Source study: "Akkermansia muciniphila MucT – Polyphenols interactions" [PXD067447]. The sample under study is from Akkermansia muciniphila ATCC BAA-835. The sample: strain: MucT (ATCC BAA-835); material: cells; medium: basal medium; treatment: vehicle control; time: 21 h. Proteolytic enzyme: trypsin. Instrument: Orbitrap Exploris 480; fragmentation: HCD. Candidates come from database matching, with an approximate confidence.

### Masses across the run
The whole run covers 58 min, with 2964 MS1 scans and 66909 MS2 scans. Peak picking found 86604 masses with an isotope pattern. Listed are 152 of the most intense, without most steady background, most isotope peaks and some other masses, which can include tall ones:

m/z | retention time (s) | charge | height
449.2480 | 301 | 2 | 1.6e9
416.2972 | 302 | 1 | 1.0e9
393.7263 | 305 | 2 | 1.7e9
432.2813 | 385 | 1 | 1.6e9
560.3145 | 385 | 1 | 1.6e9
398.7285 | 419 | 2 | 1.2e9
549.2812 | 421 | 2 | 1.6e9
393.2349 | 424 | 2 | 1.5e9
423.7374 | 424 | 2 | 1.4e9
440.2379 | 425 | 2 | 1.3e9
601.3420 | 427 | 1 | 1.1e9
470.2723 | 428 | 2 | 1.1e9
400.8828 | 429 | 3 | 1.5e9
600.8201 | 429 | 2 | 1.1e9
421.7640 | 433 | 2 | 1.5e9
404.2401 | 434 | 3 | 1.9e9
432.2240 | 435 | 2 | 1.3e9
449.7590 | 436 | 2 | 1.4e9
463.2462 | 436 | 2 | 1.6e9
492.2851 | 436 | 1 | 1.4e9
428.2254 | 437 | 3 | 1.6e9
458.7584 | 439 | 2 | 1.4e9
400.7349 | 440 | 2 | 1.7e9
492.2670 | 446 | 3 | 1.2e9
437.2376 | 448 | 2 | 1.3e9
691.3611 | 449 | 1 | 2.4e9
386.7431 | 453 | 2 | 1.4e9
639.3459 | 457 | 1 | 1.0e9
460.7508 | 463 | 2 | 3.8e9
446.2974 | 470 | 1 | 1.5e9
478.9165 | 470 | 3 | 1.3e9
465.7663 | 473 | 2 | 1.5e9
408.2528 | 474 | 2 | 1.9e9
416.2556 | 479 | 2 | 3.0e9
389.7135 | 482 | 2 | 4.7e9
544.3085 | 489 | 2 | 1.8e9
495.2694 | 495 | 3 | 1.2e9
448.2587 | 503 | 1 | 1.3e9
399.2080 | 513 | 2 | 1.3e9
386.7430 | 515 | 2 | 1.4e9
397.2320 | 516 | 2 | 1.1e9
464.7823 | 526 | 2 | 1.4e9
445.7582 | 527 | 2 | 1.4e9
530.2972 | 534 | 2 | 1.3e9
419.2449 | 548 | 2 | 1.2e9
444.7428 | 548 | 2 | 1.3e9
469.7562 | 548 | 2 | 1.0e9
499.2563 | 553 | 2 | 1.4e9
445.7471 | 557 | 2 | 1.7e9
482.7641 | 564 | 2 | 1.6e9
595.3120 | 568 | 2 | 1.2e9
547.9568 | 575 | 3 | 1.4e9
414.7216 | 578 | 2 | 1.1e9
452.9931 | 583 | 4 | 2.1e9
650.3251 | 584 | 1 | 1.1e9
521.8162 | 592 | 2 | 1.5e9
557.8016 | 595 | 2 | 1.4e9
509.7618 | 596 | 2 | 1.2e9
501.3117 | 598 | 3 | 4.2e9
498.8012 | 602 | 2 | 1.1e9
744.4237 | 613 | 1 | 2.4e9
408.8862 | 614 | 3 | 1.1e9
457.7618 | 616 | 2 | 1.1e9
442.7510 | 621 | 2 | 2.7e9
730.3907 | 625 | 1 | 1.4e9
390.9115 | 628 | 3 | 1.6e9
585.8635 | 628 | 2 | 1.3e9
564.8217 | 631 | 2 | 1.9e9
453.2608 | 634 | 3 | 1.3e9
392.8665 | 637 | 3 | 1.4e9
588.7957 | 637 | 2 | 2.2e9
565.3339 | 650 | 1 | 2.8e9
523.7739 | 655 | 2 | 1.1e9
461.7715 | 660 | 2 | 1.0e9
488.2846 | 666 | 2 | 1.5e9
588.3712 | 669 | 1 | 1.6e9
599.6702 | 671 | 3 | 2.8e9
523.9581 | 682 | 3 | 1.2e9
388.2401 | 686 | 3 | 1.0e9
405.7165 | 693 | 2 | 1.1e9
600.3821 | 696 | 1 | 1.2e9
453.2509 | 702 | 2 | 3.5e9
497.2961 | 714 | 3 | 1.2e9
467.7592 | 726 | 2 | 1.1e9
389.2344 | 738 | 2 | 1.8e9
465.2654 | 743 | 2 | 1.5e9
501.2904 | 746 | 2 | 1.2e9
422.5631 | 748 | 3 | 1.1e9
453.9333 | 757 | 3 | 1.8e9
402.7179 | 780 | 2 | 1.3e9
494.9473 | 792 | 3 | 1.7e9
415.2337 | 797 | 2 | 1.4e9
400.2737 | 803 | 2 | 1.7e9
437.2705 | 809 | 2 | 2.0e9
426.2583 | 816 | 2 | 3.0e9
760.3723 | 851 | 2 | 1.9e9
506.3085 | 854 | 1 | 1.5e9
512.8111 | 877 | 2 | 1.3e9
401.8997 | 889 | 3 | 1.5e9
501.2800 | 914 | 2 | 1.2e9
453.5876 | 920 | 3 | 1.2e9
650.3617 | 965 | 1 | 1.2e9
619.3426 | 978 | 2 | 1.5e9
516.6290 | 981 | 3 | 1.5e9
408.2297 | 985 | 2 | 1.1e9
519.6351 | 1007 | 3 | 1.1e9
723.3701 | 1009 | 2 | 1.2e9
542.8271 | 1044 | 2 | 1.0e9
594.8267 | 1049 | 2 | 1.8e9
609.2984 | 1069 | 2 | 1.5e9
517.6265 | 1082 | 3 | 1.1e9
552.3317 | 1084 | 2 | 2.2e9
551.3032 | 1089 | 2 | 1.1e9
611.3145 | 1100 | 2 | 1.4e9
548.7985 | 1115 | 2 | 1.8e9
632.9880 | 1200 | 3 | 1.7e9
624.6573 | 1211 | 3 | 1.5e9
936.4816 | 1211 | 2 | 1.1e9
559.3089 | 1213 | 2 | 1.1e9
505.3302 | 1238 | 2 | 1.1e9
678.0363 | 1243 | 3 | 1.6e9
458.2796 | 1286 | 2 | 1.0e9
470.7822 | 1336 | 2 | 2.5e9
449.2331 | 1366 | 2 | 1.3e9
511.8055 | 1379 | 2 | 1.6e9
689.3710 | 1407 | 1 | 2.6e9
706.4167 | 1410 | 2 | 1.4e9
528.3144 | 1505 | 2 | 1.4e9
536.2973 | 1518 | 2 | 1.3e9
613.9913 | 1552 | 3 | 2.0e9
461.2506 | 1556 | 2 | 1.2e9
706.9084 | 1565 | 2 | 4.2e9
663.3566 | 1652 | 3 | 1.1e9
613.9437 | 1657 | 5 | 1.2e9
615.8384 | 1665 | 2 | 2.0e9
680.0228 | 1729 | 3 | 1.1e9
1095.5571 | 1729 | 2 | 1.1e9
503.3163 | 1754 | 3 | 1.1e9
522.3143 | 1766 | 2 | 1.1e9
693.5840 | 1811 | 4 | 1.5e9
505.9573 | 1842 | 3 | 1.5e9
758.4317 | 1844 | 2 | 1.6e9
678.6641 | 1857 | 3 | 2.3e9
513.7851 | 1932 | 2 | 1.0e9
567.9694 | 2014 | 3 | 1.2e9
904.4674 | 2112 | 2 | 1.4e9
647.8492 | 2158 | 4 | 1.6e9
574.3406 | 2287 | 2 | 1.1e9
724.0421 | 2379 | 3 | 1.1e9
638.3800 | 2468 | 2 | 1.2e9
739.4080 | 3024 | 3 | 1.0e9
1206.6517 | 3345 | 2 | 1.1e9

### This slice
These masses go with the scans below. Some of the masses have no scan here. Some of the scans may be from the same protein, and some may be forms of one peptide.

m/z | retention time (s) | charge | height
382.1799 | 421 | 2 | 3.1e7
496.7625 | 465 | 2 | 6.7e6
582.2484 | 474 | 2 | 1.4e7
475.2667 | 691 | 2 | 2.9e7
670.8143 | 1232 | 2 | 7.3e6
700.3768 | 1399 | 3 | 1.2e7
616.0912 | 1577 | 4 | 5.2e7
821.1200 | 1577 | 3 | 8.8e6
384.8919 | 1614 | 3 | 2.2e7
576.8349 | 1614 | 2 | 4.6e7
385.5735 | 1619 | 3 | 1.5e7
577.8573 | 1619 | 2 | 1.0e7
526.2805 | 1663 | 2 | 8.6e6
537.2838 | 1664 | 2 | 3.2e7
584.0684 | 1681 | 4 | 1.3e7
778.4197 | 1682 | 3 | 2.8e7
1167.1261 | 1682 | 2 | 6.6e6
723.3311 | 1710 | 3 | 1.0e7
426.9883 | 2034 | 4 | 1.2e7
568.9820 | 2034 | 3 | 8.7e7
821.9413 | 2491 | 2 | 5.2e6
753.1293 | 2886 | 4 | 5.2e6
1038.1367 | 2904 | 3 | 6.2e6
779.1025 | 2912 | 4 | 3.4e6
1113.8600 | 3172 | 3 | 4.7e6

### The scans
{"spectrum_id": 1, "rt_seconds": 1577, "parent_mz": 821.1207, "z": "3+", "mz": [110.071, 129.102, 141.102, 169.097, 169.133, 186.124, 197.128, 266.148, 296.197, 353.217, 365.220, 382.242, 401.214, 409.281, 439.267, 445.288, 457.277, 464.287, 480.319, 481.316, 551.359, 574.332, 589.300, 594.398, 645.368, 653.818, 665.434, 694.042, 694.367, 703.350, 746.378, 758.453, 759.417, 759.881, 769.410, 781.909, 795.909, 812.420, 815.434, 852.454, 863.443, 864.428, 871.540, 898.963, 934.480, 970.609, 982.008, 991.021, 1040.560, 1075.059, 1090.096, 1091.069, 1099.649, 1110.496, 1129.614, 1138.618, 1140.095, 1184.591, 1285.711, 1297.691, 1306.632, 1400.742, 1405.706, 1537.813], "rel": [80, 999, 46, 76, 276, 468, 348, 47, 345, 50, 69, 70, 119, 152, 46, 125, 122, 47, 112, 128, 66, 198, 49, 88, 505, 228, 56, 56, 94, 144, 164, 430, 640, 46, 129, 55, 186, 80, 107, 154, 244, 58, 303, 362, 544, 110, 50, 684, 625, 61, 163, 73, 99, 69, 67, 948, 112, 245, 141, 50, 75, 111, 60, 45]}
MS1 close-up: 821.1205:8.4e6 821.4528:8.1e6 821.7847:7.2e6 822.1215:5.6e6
Annotated peaks:
445.29,y4
574.33,y5
645.37,y6
758.45,y7
871.54,y8
970.61,y9
1099.65,y10
1285.71,y12
1400.74,y13
1537.81,y14
769.41,y14²⁺
863.44,y16²⁺
898.96,y17²⁺
934.48,y18²⁺
991.02,y19²⁺
1040.56,y20²⁺
1090.10,y21²⁺
1138.62,y22²⁺
759.42,y22³⁺
186.12,b2
382.24,b4
481.32,b5
594.40,b6
665.43,b7
746.38,b15²⁺
795.91,b16²⁺
852.45,b17²⁺
129.10,y1-H2O
982.01,y19-H2O²⁺
1129.61,y22-H2O²⁺
169.10,b2-NH3
266.15,b3-NH3
365.22,b4-NH3
464.29,b5-NH3
169.13,PV-CO internal
197.13,PV internal
296.20,PVV internal
409.28,PVVL internal
480.32,PVVLA internal
551.36,PVVLAA internal
110.07,Imm-H
Putative peptide: GKPVVLAASTHDGEEVLIAEAARK, 99%
Protein: 3-deoxy-D-manno-octulosonic acid transferase (Amuc_0474, B2UNU2)

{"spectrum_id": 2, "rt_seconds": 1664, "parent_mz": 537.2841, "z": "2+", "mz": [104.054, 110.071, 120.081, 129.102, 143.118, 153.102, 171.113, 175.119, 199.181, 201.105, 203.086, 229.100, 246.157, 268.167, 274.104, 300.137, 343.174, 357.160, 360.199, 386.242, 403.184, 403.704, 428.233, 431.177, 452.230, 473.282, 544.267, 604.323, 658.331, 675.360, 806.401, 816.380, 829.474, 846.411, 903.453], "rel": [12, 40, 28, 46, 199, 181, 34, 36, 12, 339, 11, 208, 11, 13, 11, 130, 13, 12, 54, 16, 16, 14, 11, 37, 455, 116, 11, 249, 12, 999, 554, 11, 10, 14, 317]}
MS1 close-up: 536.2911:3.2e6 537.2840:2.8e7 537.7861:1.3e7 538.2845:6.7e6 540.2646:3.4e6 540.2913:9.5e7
Annotated peaks:
175.12,y1
246.16,y2
360.20,y3
473.28,y4
604.32,y5
675.36,y6
806.40,y7
403.70,y7²⁺
903.45,y8
452.23,y8²⁺
171.11,b2
268.17,b3
343.17,y3-NH3
658.33,y6-NH3
153.10,b2-H2O
143.12,a2
201.11,PM-CO internal
203.09,MA internal
229.10,PM internal
300.14,PMA internal
431.18,PMAM internal
104.05,Imm-M
Putative peptide: GIPMAMINAR, 99%
Protein: 3-deoxy-D-manno-octulosonic acid transferase (Amuc_0474, B2UNU2)

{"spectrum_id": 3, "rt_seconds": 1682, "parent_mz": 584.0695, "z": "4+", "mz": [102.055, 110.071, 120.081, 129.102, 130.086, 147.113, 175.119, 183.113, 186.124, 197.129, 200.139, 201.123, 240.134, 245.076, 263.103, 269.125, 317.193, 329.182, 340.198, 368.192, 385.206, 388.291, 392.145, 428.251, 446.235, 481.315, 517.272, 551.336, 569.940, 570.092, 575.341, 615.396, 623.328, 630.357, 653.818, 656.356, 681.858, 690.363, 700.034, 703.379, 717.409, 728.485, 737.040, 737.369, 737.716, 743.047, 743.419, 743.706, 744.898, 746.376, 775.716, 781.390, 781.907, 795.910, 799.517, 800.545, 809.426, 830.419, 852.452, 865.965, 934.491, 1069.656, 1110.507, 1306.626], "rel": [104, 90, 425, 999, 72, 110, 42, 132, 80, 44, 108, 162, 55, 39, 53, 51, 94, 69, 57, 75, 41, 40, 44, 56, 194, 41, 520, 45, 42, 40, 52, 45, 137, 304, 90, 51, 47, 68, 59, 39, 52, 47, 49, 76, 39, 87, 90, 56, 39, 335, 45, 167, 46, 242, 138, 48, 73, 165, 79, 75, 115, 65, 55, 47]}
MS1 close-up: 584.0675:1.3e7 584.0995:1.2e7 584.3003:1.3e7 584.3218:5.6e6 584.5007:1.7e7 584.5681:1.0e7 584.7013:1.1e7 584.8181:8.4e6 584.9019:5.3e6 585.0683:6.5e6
Relative to scan 1, this peptide measures about 128.09 Da lighter. Shared peaks include scan 1's b2, b5, b15²⁺, b16²⁺ and b17²⁺. Shifted by that mass: scan 1's y4 to 317.19 (y3 here), y5 to 446.24 (y4 here), y6 to 517.27 (y5 here), y7 to 630.36 (y6 here).
Annotated peaks:
175.12,y1
317.19,y3
446.24,y4
517.27,y5
630.36,y6
186.12,b2
481.32,b5
681.86,b14²⁺
746.38,b15²⁺
795.91,b16²⁺
852.45,b17²⁺
183.11,b4-NH3²⁺
737.37,b15-H2O²⁺
385.21,IAEA internal
102.06,Imm-E
110.07,Imm-H
Putative peptide: GKPVVLAASTHDGEEVLIAEAAR, 90%
Protein: 3-deoxy-D-manno-octulosonic acid transferase (Amuc_0474, B2UNU2)

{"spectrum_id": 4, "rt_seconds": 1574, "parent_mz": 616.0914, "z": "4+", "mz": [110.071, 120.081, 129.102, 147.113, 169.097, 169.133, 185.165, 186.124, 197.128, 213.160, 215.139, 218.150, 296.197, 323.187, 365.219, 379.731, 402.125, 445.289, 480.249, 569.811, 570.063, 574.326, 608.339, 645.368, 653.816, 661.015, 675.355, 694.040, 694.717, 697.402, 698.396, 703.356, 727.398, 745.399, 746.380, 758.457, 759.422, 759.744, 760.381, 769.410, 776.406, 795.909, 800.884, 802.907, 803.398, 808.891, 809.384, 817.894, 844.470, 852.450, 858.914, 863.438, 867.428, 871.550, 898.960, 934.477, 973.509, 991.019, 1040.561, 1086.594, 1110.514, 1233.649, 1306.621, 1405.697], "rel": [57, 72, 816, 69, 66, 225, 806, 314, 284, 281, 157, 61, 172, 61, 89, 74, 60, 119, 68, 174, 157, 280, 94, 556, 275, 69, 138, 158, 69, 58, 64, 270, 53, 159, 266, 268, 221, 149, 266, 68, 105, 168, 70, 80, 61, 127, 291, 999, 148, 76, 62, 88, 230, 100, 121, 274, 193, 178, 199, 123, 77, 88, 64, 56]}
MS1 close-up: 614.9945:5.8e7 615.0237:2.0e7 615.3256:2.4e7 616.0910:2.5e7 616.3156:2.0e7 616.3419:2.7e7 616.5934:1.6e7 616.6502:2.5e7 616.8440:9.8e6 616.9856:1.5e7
The same neutral mass as scan 1, in a different charge state and at about the same time. Shared peaks include scan 1's y7, y14²⁺, y16²⁺, y17²⁺, y18²⁺, y19²⁺, y20²⁺ and y22³⁺.
Annotated peaks:
147.11,y1
445.29,y4
574.33,y5
645.37,y6
323.19,y6²⁺
758.46,y7
379.73,y7²⁺
769.41,y14²⁺
863.44,y16²⁺
898.96,y17²⁺
934.48,y18²⁺
991.02,y19²⁺
661.02,y19³⁺
1040.56,y20²⁺
694.04,y20³⁺
759.42,y22³⁺
569.81,y22⁴⁺
186.12,b2
1233.65,b13
746.38,b15²⁺
795.91,b16²⁺
852.45,b17²⁺
129.10,y1-H2O
169.10,b2-NH3
365.22,b4-NH3
296.20,PVV internal
110.07,Imm-H
570.06,y22⁴⁺+i
Putative peptide: GKPVVLAASTHDGEEVLIAEAARK, 99%
Protein: 3-deoxy-D-manno-octulosonic acid transferase (Amuc_0474, B2UNU2)
Another precursor seems to contribute: LVDNGDFLEVHKDFAK, charge 3, m/z 616.32; its peaks: b2 213.16, y2 218.15, y5 608.34, y6 745.40, y7 844.47, y8 973.51, y9 1086.59

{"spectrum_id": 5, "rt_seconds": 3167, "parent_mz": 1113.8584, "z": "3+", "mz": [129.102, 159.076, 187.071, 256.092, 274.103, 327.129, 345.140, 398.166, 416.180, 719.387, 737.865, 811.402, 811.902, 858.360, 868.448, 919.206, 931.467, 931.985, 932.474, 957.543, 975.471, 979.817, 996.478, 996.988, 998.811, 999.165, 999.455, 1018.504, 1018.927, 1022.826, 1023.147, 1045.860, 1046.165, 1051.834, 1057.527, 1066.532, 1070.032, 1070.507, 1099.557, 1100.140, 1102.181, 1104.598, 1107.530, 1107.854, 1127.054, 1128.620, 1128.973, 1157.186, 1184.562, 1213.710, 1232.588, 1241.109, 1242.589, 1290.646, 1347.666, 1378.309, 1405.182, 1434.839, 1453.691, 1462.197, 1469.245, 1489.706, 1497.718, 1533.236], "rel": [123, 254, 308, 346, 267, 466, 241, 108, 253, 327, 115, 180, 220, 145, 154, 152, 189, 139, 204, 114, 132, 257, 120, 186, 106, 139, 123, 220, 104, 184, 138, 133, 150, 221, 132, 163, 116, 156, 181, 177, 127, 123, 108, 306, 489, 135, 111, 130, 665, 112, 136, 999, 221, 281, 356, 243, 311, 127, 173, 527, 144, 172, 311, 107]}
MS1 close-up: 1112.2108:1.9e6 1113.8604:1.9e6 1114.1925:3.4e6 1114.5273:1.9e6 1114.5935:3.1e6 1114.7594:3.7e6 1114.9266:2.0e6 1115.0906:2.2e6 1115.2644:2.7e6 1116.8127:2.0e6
Annotated peaks:
719.39,y6
931.47,y8
1018.50,y9
737.87,y12²⁺
811.40,y13²⁺
931.99,y15²⁺
1070.03,y17²⁺
1127.05,y18²⁺
1184.56,y19²⁺
1241.11,y20²⁺
1290.65,y21²⁺
1347.67,y22²⁺
1405.18,y23²⁺
1462.20,y24²⁺
1497.72,y25²⁺
1533.24,y26²⁺
187.07,b2
274.10,b3
345.14,b4
416.18,b5
858.36,b9
1232.59,y20-NH3²⁺
1453.69,y24-NH3²⁺
256.09,b3-H2O
327.13,b4-H2O
398.17,b5-H2O
1070.51,b19-H2O²⁺
159.08,a2
1107.53,prec-H2O³⁺
1107.85,prec-NH3³⁺
811.90,y13²⁺+i
932.47,y8+i
Putative peptide: DASAANDNVIDNFEQIFRHYSPDTNCRIL via the M+1 peak, 99%
Protein: site-specific DNA-methyltransferase (adenine-specific) (Amuc_1521, B2ULF5)

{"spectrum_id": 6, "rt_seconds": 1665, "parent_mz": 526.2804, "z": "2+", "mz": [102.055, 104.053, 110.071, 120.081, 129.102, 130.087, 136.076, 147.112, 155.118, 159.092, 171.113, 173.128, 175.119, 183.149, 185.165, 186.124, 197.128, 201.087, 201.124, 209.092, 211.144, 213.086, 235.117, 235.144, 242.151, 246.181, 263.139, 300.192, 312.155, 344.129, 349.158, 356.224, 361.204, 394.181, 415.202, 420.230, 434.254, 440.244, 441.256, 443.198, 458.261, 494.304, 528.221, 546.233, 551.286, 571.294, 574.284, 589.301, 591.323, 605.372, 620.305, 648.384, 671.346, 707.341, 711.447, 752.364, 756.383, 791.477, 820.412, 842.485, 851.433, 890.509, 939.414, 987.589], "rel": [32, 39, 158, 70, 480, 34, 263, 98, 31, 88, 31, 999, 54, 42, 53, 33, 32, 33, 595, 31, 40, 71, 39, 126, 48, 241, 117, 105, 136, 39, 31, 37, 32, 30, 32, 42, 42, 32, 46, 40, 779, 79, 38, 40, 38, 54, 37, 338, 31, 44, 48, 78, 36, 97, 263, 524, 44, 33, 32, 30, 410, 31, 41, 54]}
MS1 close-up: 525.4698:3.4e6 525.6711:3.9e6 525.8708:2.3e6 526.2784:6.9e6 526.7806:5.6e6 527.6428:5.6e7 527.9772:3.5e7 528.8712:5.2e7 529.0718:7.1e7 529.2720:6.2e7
Annotated peaks:
147.11,y1
246.18,y2
361.20,y3
458.26,y4
589.30,y5
752.36,y6
851.43,y7
201.12,b2
300.19,b3
129.10,y1-H2O
130.09,y1-NH3
571.29,y5-H2O
173.13,a2
213.09,PD internal
235.14,VY-CO internal
263.14,VY internal
312.16,PDV internal
344.13,MPD internal
394.18,VYM internal
443.20,MPDV internal
104.05,Imm-M
136.08,Imm-Y
Putative peptide: SLVYMPDVK, 99%
Protein: Beta-lactamase domain protein (Amuc_0878, B2UQH6)

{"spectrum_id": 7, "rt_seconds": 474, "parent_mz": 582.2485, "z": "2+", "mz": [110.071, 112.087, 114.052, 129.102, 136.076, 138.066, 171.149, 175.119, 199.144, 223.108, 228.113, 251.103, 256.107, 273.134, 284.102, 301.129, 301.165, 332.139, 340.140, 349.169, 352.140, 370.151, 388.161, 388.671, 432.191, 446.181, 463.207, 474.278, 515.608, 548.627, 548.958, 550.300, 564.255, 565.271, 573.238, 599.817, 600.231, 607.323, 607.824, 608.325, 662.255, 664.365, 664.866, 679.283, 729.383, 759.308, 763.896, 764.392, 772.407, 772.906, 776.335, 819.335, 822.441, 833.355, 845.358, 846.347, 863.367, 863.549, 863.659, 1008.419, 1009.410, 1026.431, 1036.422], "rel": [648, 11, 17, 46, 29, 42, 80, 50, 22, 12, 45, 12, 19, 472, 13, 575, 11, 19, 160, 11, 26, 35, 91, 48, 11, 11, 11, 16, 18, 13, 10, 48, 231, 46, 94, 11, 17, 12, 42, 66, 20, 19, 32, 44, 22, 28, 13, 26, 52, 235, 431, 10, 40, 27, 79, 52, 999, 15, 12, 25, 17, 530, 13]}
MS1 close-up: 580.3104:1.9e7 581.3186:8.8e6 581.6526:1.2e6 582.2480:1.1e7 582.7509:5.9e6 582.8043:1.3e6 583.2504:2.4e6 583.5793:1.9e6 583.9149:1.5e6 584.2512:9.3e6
Annotated peaks:
175.12,y1
349.17,y2
463.21,y3
564.26,y4
679.28,y5
776.34,y6
388.67,y6²⁺
863.37,y7
432.19,y7²⁺
1026.43,y8
301.13,b2
388.16,b3
332.14,y2-NH3
446.18,y3-NH3
662.26,y5-NH3
759.31,y6-NH3
845.36,y7-H2O
846.35,y7-NH3
1008.42,y8-H2O
1009.41,y8-NH3
370.15,b3-H2O
273.13,a2
573.24,prec-H2O²⁺
223.11,YS-CO internal
251.10,YS internal
110.07,Imm-H
112.09,Imm-R-NH3
136.08,Imm-Y
Putative peptide: HYSPDTNC(pam)R, 90%
Protein: site-specific DNA-methyltransferase (adenine-specific) (Amuc_1521, B2ULF5)

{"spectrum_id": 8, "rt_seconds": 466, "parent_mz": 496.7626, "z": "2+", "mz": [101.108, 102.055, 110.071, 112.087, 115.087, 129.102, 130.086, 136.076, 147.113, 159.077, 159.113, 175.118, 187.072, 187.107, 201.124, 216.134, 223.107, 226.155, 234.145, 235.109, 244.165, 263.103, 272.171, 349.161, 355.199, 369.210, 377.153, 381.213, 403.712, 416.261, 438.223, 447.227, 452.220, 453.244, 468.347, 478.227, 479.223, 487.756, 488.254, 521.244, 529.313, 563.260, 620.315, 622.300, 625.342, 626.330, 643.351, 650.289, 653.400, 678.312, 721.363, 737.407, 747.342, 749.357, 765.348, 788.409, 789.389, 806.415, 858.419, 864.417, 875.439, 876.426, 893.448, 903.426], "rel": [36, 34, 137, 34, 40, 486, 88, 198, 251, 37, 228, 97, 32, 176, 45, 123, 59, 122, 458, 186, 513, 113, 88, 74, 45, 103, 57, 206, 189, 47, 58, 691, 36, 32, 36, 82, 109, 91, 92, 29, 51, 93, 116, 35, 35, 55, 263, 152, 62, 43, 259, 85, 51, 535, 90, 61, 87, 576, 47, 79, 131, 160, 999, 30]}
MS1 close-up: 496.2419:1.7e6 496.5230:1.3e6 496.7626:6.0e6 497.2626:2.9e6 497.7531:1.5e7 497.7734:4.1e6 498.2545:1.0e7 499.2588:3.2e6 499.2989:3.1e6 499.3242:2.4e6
Annotated peaks:
147.11,y1
244.17,y2
529.31,y4
643.35,y5
806.42,y6
403.71,y6²⁺
893.45,y7
447.23,y7²⁺
187.11,b2
620.32,b5
749.36,b6
129.10,y1-H2O
130.09,y1-NH3
226.16,y2-H2O
355.20,y3-H2O
625.34,y5-H2O
626.33,y5-NH3
788.41,y6-H2O
789.39,y6-NH3
875.44,y7-H2O
876.43,y7-NH3
438.22,y7-H2O²⁺
159.11,a2
721.36,a6
487.76,prec-H2O²⁺
521.24,SYNR internal
563.26,YNRE internal
101.11,Imm-K
102.06,Imm-E
112.09,Imm-R-NH3
136.08,Imm-Y
488.25,prec-H2O²⁺+i
Putative peptide: VSYNREPK, 99%
Protein: 3-deoxy-D-manno-octulosonic acid transferase (Amuc_0474, B2UNU2)

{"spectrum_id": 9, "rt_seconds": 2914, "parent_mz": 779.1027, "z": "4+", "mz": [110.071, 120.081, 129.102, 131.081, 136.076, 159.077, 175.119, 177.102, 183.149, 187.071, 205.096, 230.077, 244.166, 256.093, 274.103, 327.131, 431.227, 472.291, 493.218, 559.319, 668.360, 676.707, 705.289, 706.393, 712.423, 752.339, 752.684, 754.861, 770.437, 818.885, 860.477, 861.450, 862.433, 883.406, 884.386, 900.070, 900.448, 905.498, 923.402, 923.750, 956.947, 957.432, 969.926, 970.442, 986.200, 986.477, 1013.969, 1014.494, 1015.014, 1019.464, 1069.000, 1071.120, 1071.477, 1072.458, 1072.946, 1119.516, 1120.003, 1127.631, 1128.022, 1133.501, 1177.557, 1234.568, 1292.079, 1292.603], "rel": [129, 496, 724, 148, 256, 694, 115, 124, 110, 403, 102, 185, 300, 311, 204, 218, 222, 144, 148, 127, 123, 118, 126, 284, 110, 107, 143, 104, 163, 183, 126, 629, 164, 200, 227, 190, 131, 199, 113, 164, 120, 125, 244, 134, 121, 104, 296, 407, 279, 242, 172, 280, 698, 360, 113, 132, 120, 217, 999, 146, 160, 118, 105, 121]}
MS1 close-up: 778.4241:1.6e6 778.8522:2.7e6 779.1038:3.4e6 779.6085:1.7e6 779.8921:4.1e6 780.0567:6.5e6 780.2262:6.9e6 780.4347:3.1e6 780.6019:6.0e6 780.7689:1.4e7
Annotated peaks:
175.12,y1
493.22,y4
705.29,y6
754.86,y12²⁺
818.89,y13²⁺
883.41,y14²⁺
956.95,y15²⁺
1013.97,y16²⁺
1071.48,y17²⁺
1128.02,y18²⁺
752.34,y18³⁺
1177.56,y19²⁺
1234.57,y20²⁺
1292.08,y21²⁺
187.07,b2
274.10,b3
1119.52,y18-NH3²⁺
256.09,b3-H2O
327.13,b4-H2O
159.08,a2
230.08,ND internal
110.07,Imm-H
120.08,Imm-F
136.08,Imm-Y
Putative peptide: DASAANDNVIDNFEQIFRHYSPDTNCR via the M+1 peak, 95%
Protein: site-specific DNA-methyltransferase (adenine-specific) (Amuc_1521, B2ULF5)

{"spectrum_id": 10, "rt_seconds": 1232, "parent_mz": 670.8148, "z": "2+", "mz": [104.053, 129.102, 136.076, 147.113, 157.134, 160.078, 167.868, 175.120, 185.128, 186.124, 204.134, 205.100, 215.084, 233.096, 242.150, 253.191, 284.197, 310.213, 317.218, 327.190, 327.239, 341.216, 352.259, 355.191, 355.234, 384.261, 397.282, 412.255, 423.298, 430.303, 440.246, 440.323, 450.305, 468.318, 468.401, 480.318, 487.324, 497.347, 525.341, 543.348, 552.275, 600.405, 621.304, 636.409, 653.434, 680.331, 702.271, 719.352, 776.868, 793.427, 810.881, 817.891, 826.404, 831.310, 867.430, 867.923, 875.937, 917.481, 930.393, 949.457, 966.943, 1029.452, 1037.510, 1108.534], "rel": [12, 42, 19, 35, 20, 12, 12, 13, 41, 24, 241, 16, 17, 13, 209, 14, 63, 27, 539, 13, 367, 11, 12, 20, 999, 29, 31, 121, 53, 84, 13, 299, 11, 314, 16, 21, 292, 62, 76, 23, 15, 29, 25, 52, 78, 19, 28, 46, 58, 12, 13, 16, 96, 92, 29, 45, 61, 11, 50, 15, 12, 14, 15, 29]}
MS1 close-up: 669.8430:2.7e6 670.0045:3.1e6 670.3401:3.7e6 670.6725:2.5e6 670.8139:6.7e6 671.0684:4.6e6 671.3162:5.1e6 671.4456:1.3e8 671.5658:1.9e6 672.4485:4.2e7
Annotated peaks:
147.11,y1
204.13,y2
552.28,y5
680.33,y6
793.43,y7
1037.51,y9
1108.53,y10
233.10,b2
129.10,y1-H2O
186.12,y2-H2O
215.08,b2-H2O
205.10,a2
104.05,Imm-M
136.08,Imm-Y
Putative peptide: MTADEIQNAYGK, 90%
Protein: Uncharacterized protein (Amuc_0115, B2ULR6)

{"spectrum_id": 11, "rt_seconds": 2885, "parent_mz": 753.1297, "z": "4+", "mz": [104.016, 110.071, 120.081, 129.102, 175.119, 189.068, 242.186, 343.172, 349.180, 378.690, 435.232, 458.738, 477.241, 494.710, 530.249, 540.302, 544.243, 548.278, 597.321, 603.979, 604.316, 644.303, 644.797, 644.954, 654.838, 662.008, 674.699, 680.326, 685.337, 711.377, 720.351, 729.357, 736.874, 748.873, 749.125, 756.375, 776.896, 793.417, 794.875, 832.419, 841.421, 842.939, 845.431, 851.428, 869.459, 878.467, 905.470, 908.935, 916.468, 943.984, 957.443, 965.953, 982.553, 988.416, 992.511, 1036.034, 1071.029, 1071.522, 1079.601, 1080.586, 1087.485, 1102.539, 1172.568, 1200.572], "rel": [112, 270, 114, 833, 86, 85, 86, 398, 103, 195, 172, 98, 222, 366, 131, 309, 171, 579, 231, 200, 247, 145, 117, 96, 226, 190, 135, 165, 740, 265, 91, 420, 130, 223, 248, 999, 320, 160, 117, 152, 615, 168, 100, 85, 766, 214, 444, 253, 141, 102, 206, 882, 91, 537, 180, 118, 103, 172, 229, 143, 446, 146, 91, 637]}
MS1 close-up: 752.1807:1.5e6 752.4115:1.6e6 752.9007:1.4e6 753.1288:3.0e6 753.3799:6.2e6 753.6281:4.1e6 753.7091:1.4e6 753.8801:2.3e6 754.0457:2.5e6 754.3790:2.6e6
Annotated peaks:
175.12,y1
349.18,y3
477.24,y4
548.28,y5
685.34,y6
343.17,y6²⁺
756.38,y7
378.69,y7²⁺
869.46,y8
435.23,y8²⁺
982.55,y9
1079.60,y10
540.30,y10²⁺
597.32,y11²⁺
654.84,y12²⁺
711.38,y13²⁺
776.90,y14²⁺
841.42,y15²⁺
905.47,y16²⁺
603.98,y16³⁺
674.70,y18³⁺
988.42,b8
494.71,b8²⁺
1087.49,b9
544.24,b9²⁺
1200.57,b10
729.36,b12²⁺
794.88,b13²⁺
530.25,b13³⁺
851.43,b14²⁺
908.94,b15²⁺
965.95,b16²⁺
644.30,b16³⁺
1071.03,b18²⁺
832.42,y15-H2O²⁺
720.35,b12-H2O²⁺
957.44,b16-NH3²⁺
1172.57,a10
748.87,prec-NH3⁴⁺
242.19,LK internal
110.07,Imm-H
604.32,y16³⁺+i
749.13,prec-NH3⁴⁺+i
1071.52,b18²⁺+i
Putative peptide: C(pam)DENRLADVLKEMLDNPLLAHAQSSR, 65%; alternatively other, 35%
Protein: 3-deoxy-D-manno-octulosonic acid transferase (Amuc_0474, B2UNU2), if the peptide is right

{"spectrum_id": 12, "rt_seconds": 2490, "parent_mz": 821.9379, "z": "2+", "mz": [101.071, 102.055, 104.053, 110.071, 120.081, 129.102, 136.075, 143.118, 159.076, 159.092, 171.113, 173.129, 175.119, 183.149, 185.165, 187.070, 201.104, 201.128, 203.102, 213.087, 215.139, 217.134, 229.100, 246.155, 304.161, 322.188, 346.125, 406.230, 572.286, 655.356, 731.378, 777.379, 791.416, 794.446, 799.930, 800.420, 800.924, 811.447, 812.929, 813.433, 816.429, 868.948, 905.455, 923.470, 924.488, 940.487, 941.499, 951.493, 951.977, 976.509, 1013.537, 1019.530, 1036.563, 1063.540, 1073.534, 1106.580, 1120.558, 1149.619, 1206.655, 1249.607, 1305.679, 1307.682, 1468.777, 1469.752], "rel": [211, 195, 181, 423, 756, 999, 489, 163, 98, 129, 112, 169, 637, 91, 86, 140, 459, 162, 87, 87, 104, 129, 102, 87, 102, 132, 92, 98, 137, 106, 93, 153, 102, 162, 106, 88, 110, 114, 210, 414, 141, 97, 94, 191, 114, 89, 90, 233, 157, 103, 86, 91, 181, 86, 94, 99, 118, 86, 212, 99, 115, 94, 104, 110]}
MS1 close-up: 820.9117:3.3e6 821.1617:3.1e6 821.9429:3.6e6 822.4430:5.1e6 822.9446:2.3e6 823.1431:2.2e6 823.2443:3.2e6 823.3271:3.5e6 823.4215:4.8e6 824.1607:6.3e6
Annotated peaks:
175.12,y1
655.36,y5
811.45,y6
940.49,y7
1305.68,b13
1468.78,b14
794.45,y6-NH3
923.47,y7-NH3
1036.56,y8-NH3
1149.62,y9-NH3
1206.66,y10-NH3
1307.68,y11-NH3
572.29,b7-H2O
812.93,prec-H2O²⁺
813.43,prec-NH3²⁺
102.06,Imm-E
120.08,Imm-F
136.08,Imm-Y
Putative peptide: GGFGTGLLERFGLYR, 85%; alternatively other, 15%
Protein: 3-deoxy-D-manno-octulosonic acid transferase (Amuc_0474, B2UNU2)

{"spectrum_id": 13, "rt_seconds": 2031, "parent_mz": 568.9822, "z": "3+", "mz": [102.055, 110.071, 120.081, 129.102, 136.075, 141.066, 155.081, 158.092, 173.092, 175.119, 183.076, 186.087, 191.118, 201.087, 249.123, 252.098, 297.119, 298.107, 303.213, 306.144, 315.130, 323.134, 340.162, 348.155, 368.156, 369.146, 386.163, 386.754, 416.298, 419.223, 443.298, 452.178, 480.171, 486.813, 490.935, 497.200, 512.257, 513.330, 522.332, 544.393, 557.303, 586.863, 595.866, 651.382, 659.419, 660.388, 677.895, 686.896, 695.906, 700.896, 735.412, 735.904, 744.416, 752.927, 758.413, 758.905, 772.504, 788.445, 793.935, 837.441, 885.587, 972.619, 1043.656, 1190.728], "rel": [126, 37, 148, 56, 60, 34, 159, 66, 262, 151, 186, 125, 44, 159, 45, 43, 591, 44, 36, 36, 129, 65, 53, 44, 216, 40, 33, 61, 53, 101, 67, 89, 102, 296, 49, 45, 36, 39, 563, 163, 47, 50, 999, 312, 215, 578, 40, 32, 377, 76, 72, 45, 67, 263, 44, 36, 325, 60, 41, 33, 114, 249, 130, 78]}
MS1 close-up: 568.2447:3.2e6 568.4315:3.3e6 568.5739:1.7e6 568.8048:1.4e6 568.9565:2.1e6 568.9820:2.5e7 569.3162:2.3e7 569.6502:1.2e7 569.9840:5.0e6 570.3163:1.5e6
Annotated peaks:
175.12,y1
303.21,y2
416.30,y3
544.39,y4
659.42,y5
772.50,y6
386.75,y6²⁺
885.59,y7
443.30,y7²⁺
972.62,y8
486.81,y8²⁺
1043.66,y9
522.33,y9²⁺
1190.73,y10
595.87,y10²⁺
660.39,y11²⁺
695.91,y12²⁺
752.93,y13²⁺
788.45,y14²⁺
201.09,b2
315.13,b3
386.16,b4
158.09,y1-NH3
513.33,y9-H2O²⁺
586.86,y10-H2O²⁺
651.38,y11-H2O²⁺
686.90,y12-H2O²⁺
744.42,y13-NH3²⁺
183.08,b2-H2O
297.12,b3-H2O
298.11,b3-NH3
368.16,b4-H2O
497.20,b5-H2O
102.06,a1
173.09,a2
186.09,AN internal
306.14,FAS internal
348.16,AEF internal
120.08,Imm-F
Putative peptide: EANAEFASILDKLKR, 99%
Protein: 3-deoxy-D-manno-octulosonic acid transferase (Amuc_0474, B2UNU2)

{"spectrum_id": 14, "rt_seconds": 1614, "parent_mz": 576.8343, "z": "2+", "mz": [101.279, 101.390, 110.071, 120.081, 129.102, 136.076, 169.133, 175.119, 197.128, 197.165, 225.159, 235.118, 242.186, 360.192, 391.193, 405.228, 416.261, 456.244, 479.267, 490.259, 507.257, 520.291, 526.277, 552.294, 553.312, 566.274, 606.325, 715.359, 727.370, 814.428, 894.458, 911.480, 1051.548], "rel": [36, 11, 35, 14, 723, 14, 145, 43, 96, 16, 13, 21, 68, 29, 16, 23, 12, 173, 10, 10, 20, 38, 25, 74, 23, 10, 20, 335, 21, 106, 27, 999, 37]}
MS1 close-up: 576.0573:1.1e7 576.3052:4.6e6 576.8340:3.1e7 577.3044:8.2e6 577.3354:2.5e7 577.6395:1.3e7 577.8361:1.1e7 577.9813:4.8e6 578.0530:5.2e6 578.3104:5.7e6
Annotated peaks:
175.12,y1
405.23,y3
552.29,y4
715.36,y5
814.43,y6
911.48,y7
456.24,y7²⁺
520.29,y8²⁺
242.19,b2
894.46,y7-NH3
225.16,b2-NH3
169.13,PV-CO internal
197.13,PV internal
360.19,PVY internal
507.26,PVYF internal
606.33,PVYFV internal
120.08,Imm-F
136.08,Imm-Y
Putative peptide: LKPVYFVMR, 99%
Protein: site-specific DNA-methyltransferase (adenine-specific) (Amuc_1521, B2ULF5)

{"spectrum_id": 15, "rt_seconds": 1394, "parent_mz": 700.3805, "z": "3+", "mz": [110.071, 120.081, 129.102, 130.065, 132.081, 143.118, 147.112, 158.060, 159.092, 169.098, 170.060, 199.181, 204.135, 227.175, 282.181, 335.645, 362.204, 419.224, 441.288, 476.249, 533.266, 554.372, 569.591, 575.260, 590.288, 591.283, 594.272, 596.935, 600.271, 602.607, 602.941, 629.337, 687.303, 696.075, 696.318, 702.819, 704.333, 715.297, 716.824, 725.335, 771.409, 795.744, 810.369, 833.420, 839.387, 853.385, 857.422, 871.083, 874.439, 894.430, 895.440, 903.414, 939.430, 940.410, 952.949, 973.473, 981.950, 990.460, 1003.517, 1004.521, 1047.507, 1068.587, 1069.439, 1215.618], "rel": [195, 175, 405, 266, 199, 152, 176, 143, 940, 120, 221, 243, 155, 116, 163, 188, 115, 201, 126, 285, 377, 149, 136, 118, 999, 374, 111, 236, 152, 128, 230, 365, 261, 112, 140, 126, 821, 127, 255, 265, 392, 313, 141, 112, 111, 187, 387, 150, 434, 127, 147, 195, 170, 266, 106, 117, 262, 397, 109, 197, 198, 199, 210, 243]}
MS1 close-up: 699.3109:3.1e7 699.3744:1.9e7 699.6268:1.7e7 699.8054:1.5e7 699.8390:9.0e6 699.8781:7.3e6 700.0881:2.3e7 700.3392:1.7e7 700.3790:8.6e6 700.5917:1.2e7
Annotated peaks:
629.34,y5
771.41,y7
1068.59,b10
1215.62,b11
833.42,b16-NH3²⁺
120.08,Imm-F
Putative peptide: KALAQLQEEGFIAAPDKNR, 60%; alternatively other, 40%
Protein: Regulatory protein GntR HTH (Amuc_0624, B2UPI4), if the peptide is right
Another precursor seems to contribute: WGGSEKGHVNYPHWSTVGLNGGGGGTGK, charge 4, m/z 699.84; its peaks: y1 147.11, y2 204.14, y4 362.20, y5 419.22, y6 476.25, y7 533.27, y8 590.29, y9 704.33, y11 874.44

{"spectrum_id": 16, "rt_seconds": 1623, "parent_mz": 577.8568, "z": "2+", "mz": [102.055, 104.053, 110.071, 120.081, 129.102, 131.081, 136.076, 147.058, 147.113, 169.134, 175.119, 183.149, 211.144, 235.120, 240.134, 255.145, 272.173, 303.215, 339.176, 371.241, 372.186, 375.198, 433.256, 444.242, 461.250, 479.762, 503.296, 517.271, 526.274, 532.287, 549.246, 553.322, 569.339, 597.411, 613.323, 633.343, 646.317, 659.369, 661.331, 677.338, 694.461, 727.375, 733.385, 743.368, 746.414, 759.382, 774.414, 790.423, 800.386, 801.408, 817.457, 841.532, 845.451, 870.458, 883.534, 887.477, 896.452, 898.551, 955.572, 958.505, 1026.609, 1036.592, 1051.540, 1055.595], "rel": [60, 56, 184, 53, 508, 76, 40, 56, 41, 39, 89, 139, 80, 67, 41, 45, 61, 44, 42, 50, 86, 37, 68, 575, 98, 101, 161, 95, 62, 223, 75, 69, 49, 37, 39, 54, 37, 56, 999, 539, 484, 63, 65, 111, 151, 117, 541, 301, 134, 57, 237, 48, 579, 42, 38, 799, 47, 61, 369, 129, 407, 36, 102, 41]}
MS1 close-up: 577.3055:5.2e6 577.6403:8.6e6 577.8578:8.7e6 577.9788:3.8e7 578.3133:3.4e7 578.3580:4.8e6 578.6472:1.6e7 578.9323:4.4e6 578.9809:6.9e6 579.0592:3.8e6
Annotated peaks:
175.12,y1
272.17,y2
371.24,y3
597.41,y5
694.46,y6
841.53,y7
898.55,y8
955.57,y9
1026.61,y10
461.25,b5
883.53,b9
255.15,y2-NH3
240.13,b3-NH3
433.26,a5
569.34,prec-NH3²⁺
120.08,Imm-F
Putative peptide: KAGGFPLIVPR, 99%
Protein: 3-deoxy-D-manno-octulosonic acid transferase (Amuc_0474, B2UNU2)

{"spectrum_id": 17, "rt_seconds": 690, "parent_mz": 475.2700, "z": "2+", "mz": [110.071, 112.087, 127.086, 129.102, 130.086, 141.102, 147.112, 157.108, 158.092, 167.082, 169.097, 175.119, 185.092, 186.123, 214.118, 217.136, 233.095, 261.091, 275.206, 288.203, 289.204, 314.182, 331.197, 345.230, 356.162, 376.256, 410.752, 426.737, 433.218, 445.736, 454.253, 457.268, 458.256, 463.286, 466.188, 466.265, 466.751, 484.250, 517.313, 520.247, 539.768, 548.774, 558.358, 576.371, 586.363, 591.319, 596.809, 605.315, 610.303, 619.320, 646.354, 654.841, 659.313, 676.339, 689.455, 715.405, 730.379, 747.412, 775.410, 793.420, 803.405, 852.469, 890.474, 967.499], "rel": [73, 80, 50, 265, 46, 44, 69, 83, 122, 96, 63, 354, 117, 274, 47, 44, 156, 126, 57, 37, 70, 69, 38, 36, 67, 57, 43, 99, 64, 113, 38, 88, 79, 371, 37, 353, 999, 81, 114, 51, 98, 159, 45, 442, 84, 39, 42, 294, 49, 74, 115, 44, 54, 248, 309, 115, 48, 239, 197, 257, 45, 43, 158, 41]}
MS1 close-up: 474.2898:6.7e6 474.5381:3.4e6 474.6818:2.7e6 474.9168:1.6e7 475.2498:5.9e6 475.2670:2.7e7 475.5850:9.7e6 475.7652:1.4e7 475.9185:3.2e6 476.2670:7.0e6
Annotated peaks:
175.12,y1
517.31,y5
646.35,y6
793.42,y7
433.22,b3
520.25,b4
619.32,b5
676.34,b6
775.41,b7
157.11,y1-H2O
158.09,y1-NH3
314.18,y3-NH3
659.31,b6-NH3
747.41,a7
466.27,prec-H2O²⁺
466.75,prec-NH3²⁺
112.09,Imm-R-NH3
Putative peptide: RFESVGVR, 90%
Protein: 3-deoxy-D-manno-octulosonic acid transferase (Amuc_0474, B2UNU2)
Another precursor seems to contribute: NVLEDHEVRPSK, charge 3, m/z 474.92; its peaks: y1 147.11, b2 214.12, y3 331.20, y5 586.36, y6 715.41, y7 852.47, y8 967.50

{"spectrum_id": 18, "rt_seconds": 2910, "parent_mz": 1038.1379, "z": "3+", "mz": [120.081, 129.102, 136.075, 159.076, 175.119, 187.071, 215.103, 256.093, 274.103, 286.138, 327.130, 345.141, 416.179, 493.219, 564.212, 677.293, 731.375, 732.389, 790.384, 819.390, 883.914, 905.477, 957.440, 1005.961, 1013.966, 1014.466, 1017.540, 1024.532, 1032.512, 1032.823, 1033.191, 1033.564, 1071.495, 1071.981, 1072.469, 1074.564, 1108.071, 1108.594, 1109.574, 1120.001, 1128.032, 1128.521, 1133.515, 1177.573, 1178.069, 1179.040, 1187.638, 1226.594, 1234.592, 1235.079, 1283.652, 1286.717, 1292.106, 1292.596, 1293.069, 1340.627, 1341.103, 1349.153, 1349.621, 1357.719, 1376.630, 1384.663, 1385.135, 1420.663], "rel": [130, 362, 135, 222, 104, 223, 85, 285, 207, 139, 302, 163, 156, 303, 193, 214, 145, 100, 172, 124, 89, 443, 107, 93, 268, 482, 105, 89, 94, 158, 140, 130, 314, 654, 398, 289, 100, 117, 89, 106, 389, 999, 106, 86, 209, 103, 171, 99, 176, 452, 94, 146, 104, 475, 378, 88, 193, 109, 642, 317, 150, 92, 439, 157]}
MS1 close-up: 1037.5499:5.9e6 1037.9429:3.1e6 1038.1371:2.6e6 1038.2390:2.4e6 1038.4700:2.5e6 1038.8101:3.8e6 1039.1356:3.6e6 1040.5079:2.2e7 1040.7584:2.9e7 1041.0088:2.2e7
Annotated peaks:
175.12,y1
493.22,y4
1013.97,y16²⁺
1071.50,y17²⁺
1128.03,y18²⁺
1177.57,y19²⁺
1234.59,y20²⁺
1292.11,y21²⁺
187.07,b2
274.10,b3
345.14,b4
416.18,b5
256.09,b3-H2O
327.13,b4-H2O
159.08,a2
120.08,Imm-F
136.08,Imm-Y
1014.47,y16²⁺+i
1178.07,y19²⁺+i
Putative peptide: DASAANDNVIDNFEQIFRHYSPDTNCR, 90%
Protein: site-specific DNA-methyltransferase (adenine-specific) (Amuc_1521, B2ULF5)

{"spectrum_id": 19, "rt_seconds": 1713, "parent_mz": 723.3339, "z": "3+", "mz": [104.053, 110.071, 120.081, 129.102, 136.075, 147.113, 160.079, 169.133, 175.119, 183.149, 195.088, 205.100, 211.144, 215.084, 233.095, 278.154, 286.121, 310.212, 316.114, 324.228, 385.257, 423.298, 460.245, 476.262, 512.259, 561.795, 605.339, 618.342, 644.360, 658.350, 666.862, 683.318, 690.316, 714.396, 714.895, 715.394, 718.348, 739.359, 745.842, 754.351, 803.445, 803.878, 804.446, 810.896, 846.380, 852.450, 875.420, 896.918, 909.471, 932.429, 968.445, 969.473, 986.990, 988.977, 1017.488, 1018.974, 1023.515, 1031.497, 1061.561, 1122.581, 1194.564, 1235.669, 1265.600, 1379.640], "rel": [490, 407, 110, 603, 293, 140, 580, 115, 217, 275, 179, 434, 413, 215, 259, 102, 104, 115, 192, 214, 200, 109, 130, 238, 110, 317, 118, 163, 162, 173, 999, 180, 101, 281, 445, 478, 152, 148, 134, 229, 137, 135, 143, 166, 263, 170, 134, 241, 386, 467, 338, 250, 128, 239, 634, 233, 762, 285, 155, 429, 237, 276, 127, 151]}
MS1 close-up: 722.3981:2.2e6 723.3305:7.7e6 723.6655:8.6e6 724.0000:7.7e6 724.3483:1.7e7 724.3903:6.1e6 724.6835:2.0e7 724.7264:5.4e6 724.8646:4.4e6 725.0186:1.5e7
Relative to scan 10, this peptide measures about 827.36 Da heavier. Shared peaks include scan 10's b2 and y1. Moved by the same mass: scan 10's y2 to 1031.50 (y9 here), y5 to 1379.64 (y12 here).
Annotated peaks:
147.11,y1
278.15,y2
683.32,y6
846.38,y7
1031.50,y9
1194.56,y10
1265.60,y11
1379.64,y12
754.35,y13²⁺
810.90,y14²⁺
875.42,y15²⁺
968.45,y17²⁺
1018.97,y18²⁺
233.10,b2
129.10,y1-H2O
745.84,y13-NH3²⁺
215.08,b2-H2O
286.12,b3-H2O
205.10,a2
316.11,ADE internal
104.05,Imm-M
136.08,Imm-Y
Putative peptide: MTADEIQNAYGKYGGQYMK, 99%
Protein: Uncharacterized protein (Amuc_0115, B2ULR6)

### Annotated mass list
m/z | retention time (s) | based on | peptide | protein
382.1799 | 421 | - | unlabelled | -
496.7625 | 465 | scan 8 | VSYNREPK | 3-deoxy-D-manno-octulosonic acid transferase (B2UNU2)
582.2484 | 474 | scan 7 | HYSPDTNC(pam)R | site-specific DNA-methyltransferase (adenine-specific) (B2ULF5)
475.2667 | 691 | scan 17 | RFESVGVR | 3-deoxy-D-manno-octulosonic acid transferase (B2UNU2)
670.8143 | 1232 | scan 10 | MTADEIQNAYGK | Uncharacterized protein (B2ULR6)
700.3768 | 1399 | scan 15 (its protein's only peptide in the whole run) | KALAQLQEEGFIAAPDKNR (uncertain) | Regulatory protein GntR HTH (B2UPI4), if the peptide is right (rests on one peptide)
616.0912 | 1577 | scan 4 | GKPVVLAASTHDGEEVLIAEAARK | 3-deoxy-D-manno-octulosonic acid transferase (B2UNU2)
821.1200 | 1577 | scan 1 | GKPVVLAASTHDGEEVLIAEAARK | 3-deoxy-D-manno-octulosonic acid transferase (B2UNU2)
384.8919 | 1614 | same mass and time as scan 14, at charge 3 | LKPVYFVMR | site-specific DNA-methyltransferase (adenine-specific) (B2ULF5)
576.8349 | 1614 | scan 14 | LKPVYFVMR | site-specific DNA-methyltransferase (adenine-specific) (B2ULF5)
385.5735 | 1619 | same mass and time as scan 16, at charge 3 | KAGGFPLIVPR | 3-deoxy-D-manno-octulosonic acid transferase (B2UNU2)
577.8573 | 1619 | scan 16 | KAGGFPLIVPR | 3-deoxy-D-manno-octulosonic acid transferase (B2UNU2)
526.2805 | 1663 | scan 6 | SLVYMPDVK | Beta-lactamase domain protein (B2UQH6)
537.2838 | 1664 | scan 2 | GIPMAMINAR | 3-deoxy-D-manno-octulosonic acid transferase (B2UNU2)
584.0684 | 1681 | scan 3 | GKPVVLAASTHDGEEVLIAEAAR | 3-deoxy-D-manno-octulosonic acid transferase (B2UNU2)
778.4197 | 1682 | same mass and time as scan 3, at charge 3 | GKPVVLAASTHDGEEVLIAEAAR | 3-deoxy-D-manno-octulosonic acid transferase (B2UNU2)
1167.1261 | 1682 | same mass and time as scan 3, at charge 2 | GKPVVLAASTHDGEEVLIAEAAR | 3-deoxy-D-manno-octulosonic acid transferase (B2UNU2)
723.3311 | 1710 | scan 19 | MTADEIQNAYGKYGGQYMK | Uncharacterized protein (B2ULR6)
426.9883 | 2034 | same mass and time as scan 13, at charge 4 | EANAEFASILDKLKR | 3-deoxy-D-manno-octulosonic acid transferase (B2UNU2)
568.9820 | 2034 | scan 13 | EANAEFASILDKLKR | 3-deoxy-D-manno-octulosonic acid transferase (B2UNU2)
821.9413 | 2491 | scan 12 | GGFGTGLLERFGLYR | 3-deoxy-D-manno-octulosonic acid transferase (B2UNU2)
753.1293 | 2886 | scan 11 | C(pam)DENRLADVLKEMLDNPLLAHAQSSR (uncertain) | 3-deoxy-D-manno-octulosonic acid transferase (B2UNU2), if the peptide is right
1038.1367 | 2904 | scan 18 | DASAANDNVIDNFEQIFRHYSPDTNCR | site-specific DNA-methyltransferase (adenine-specific) (B2ULF5)
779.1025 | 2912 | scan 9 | DASAANDNVIDNFEQIFRHYSPDTNCR via the M+1 peak | site-specific DNA-methyltransferase (adenine-specific) (B2ULF5)
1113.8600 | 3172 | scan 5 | DASAANDNVIDNFEQIFRHYSPDTNCRIL via the M+1 peak | site-specific DNA-methyltransferase (adenine-specific) (B2ULF5)

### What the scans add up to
- Scans 1, 2, 3, 4, 8, 12, 13, 16 and 17: 8 peptides of 3-deoxy-D-manno-octulosonic acid transferase (Amuc_0474, B2UNU2). These scans cover residues 33-55, 151-160, 196-203 and 224-272 of its 428 residues. Scan 11 may belong here too.
- Scans 5, 7, 9, 14 and 18: 4 peptides of site-specific DNA-methyltransferase (adenine-specific) (Amuc_1521, B2ULF5). These scans cover residues 595-632 of its 632 residues.
- Scans 10 and 19: 2 peptides of Uncharacterized protein (Amuc_0115, B2ULR6). These scans cover residues 106-124 of its 190 residues.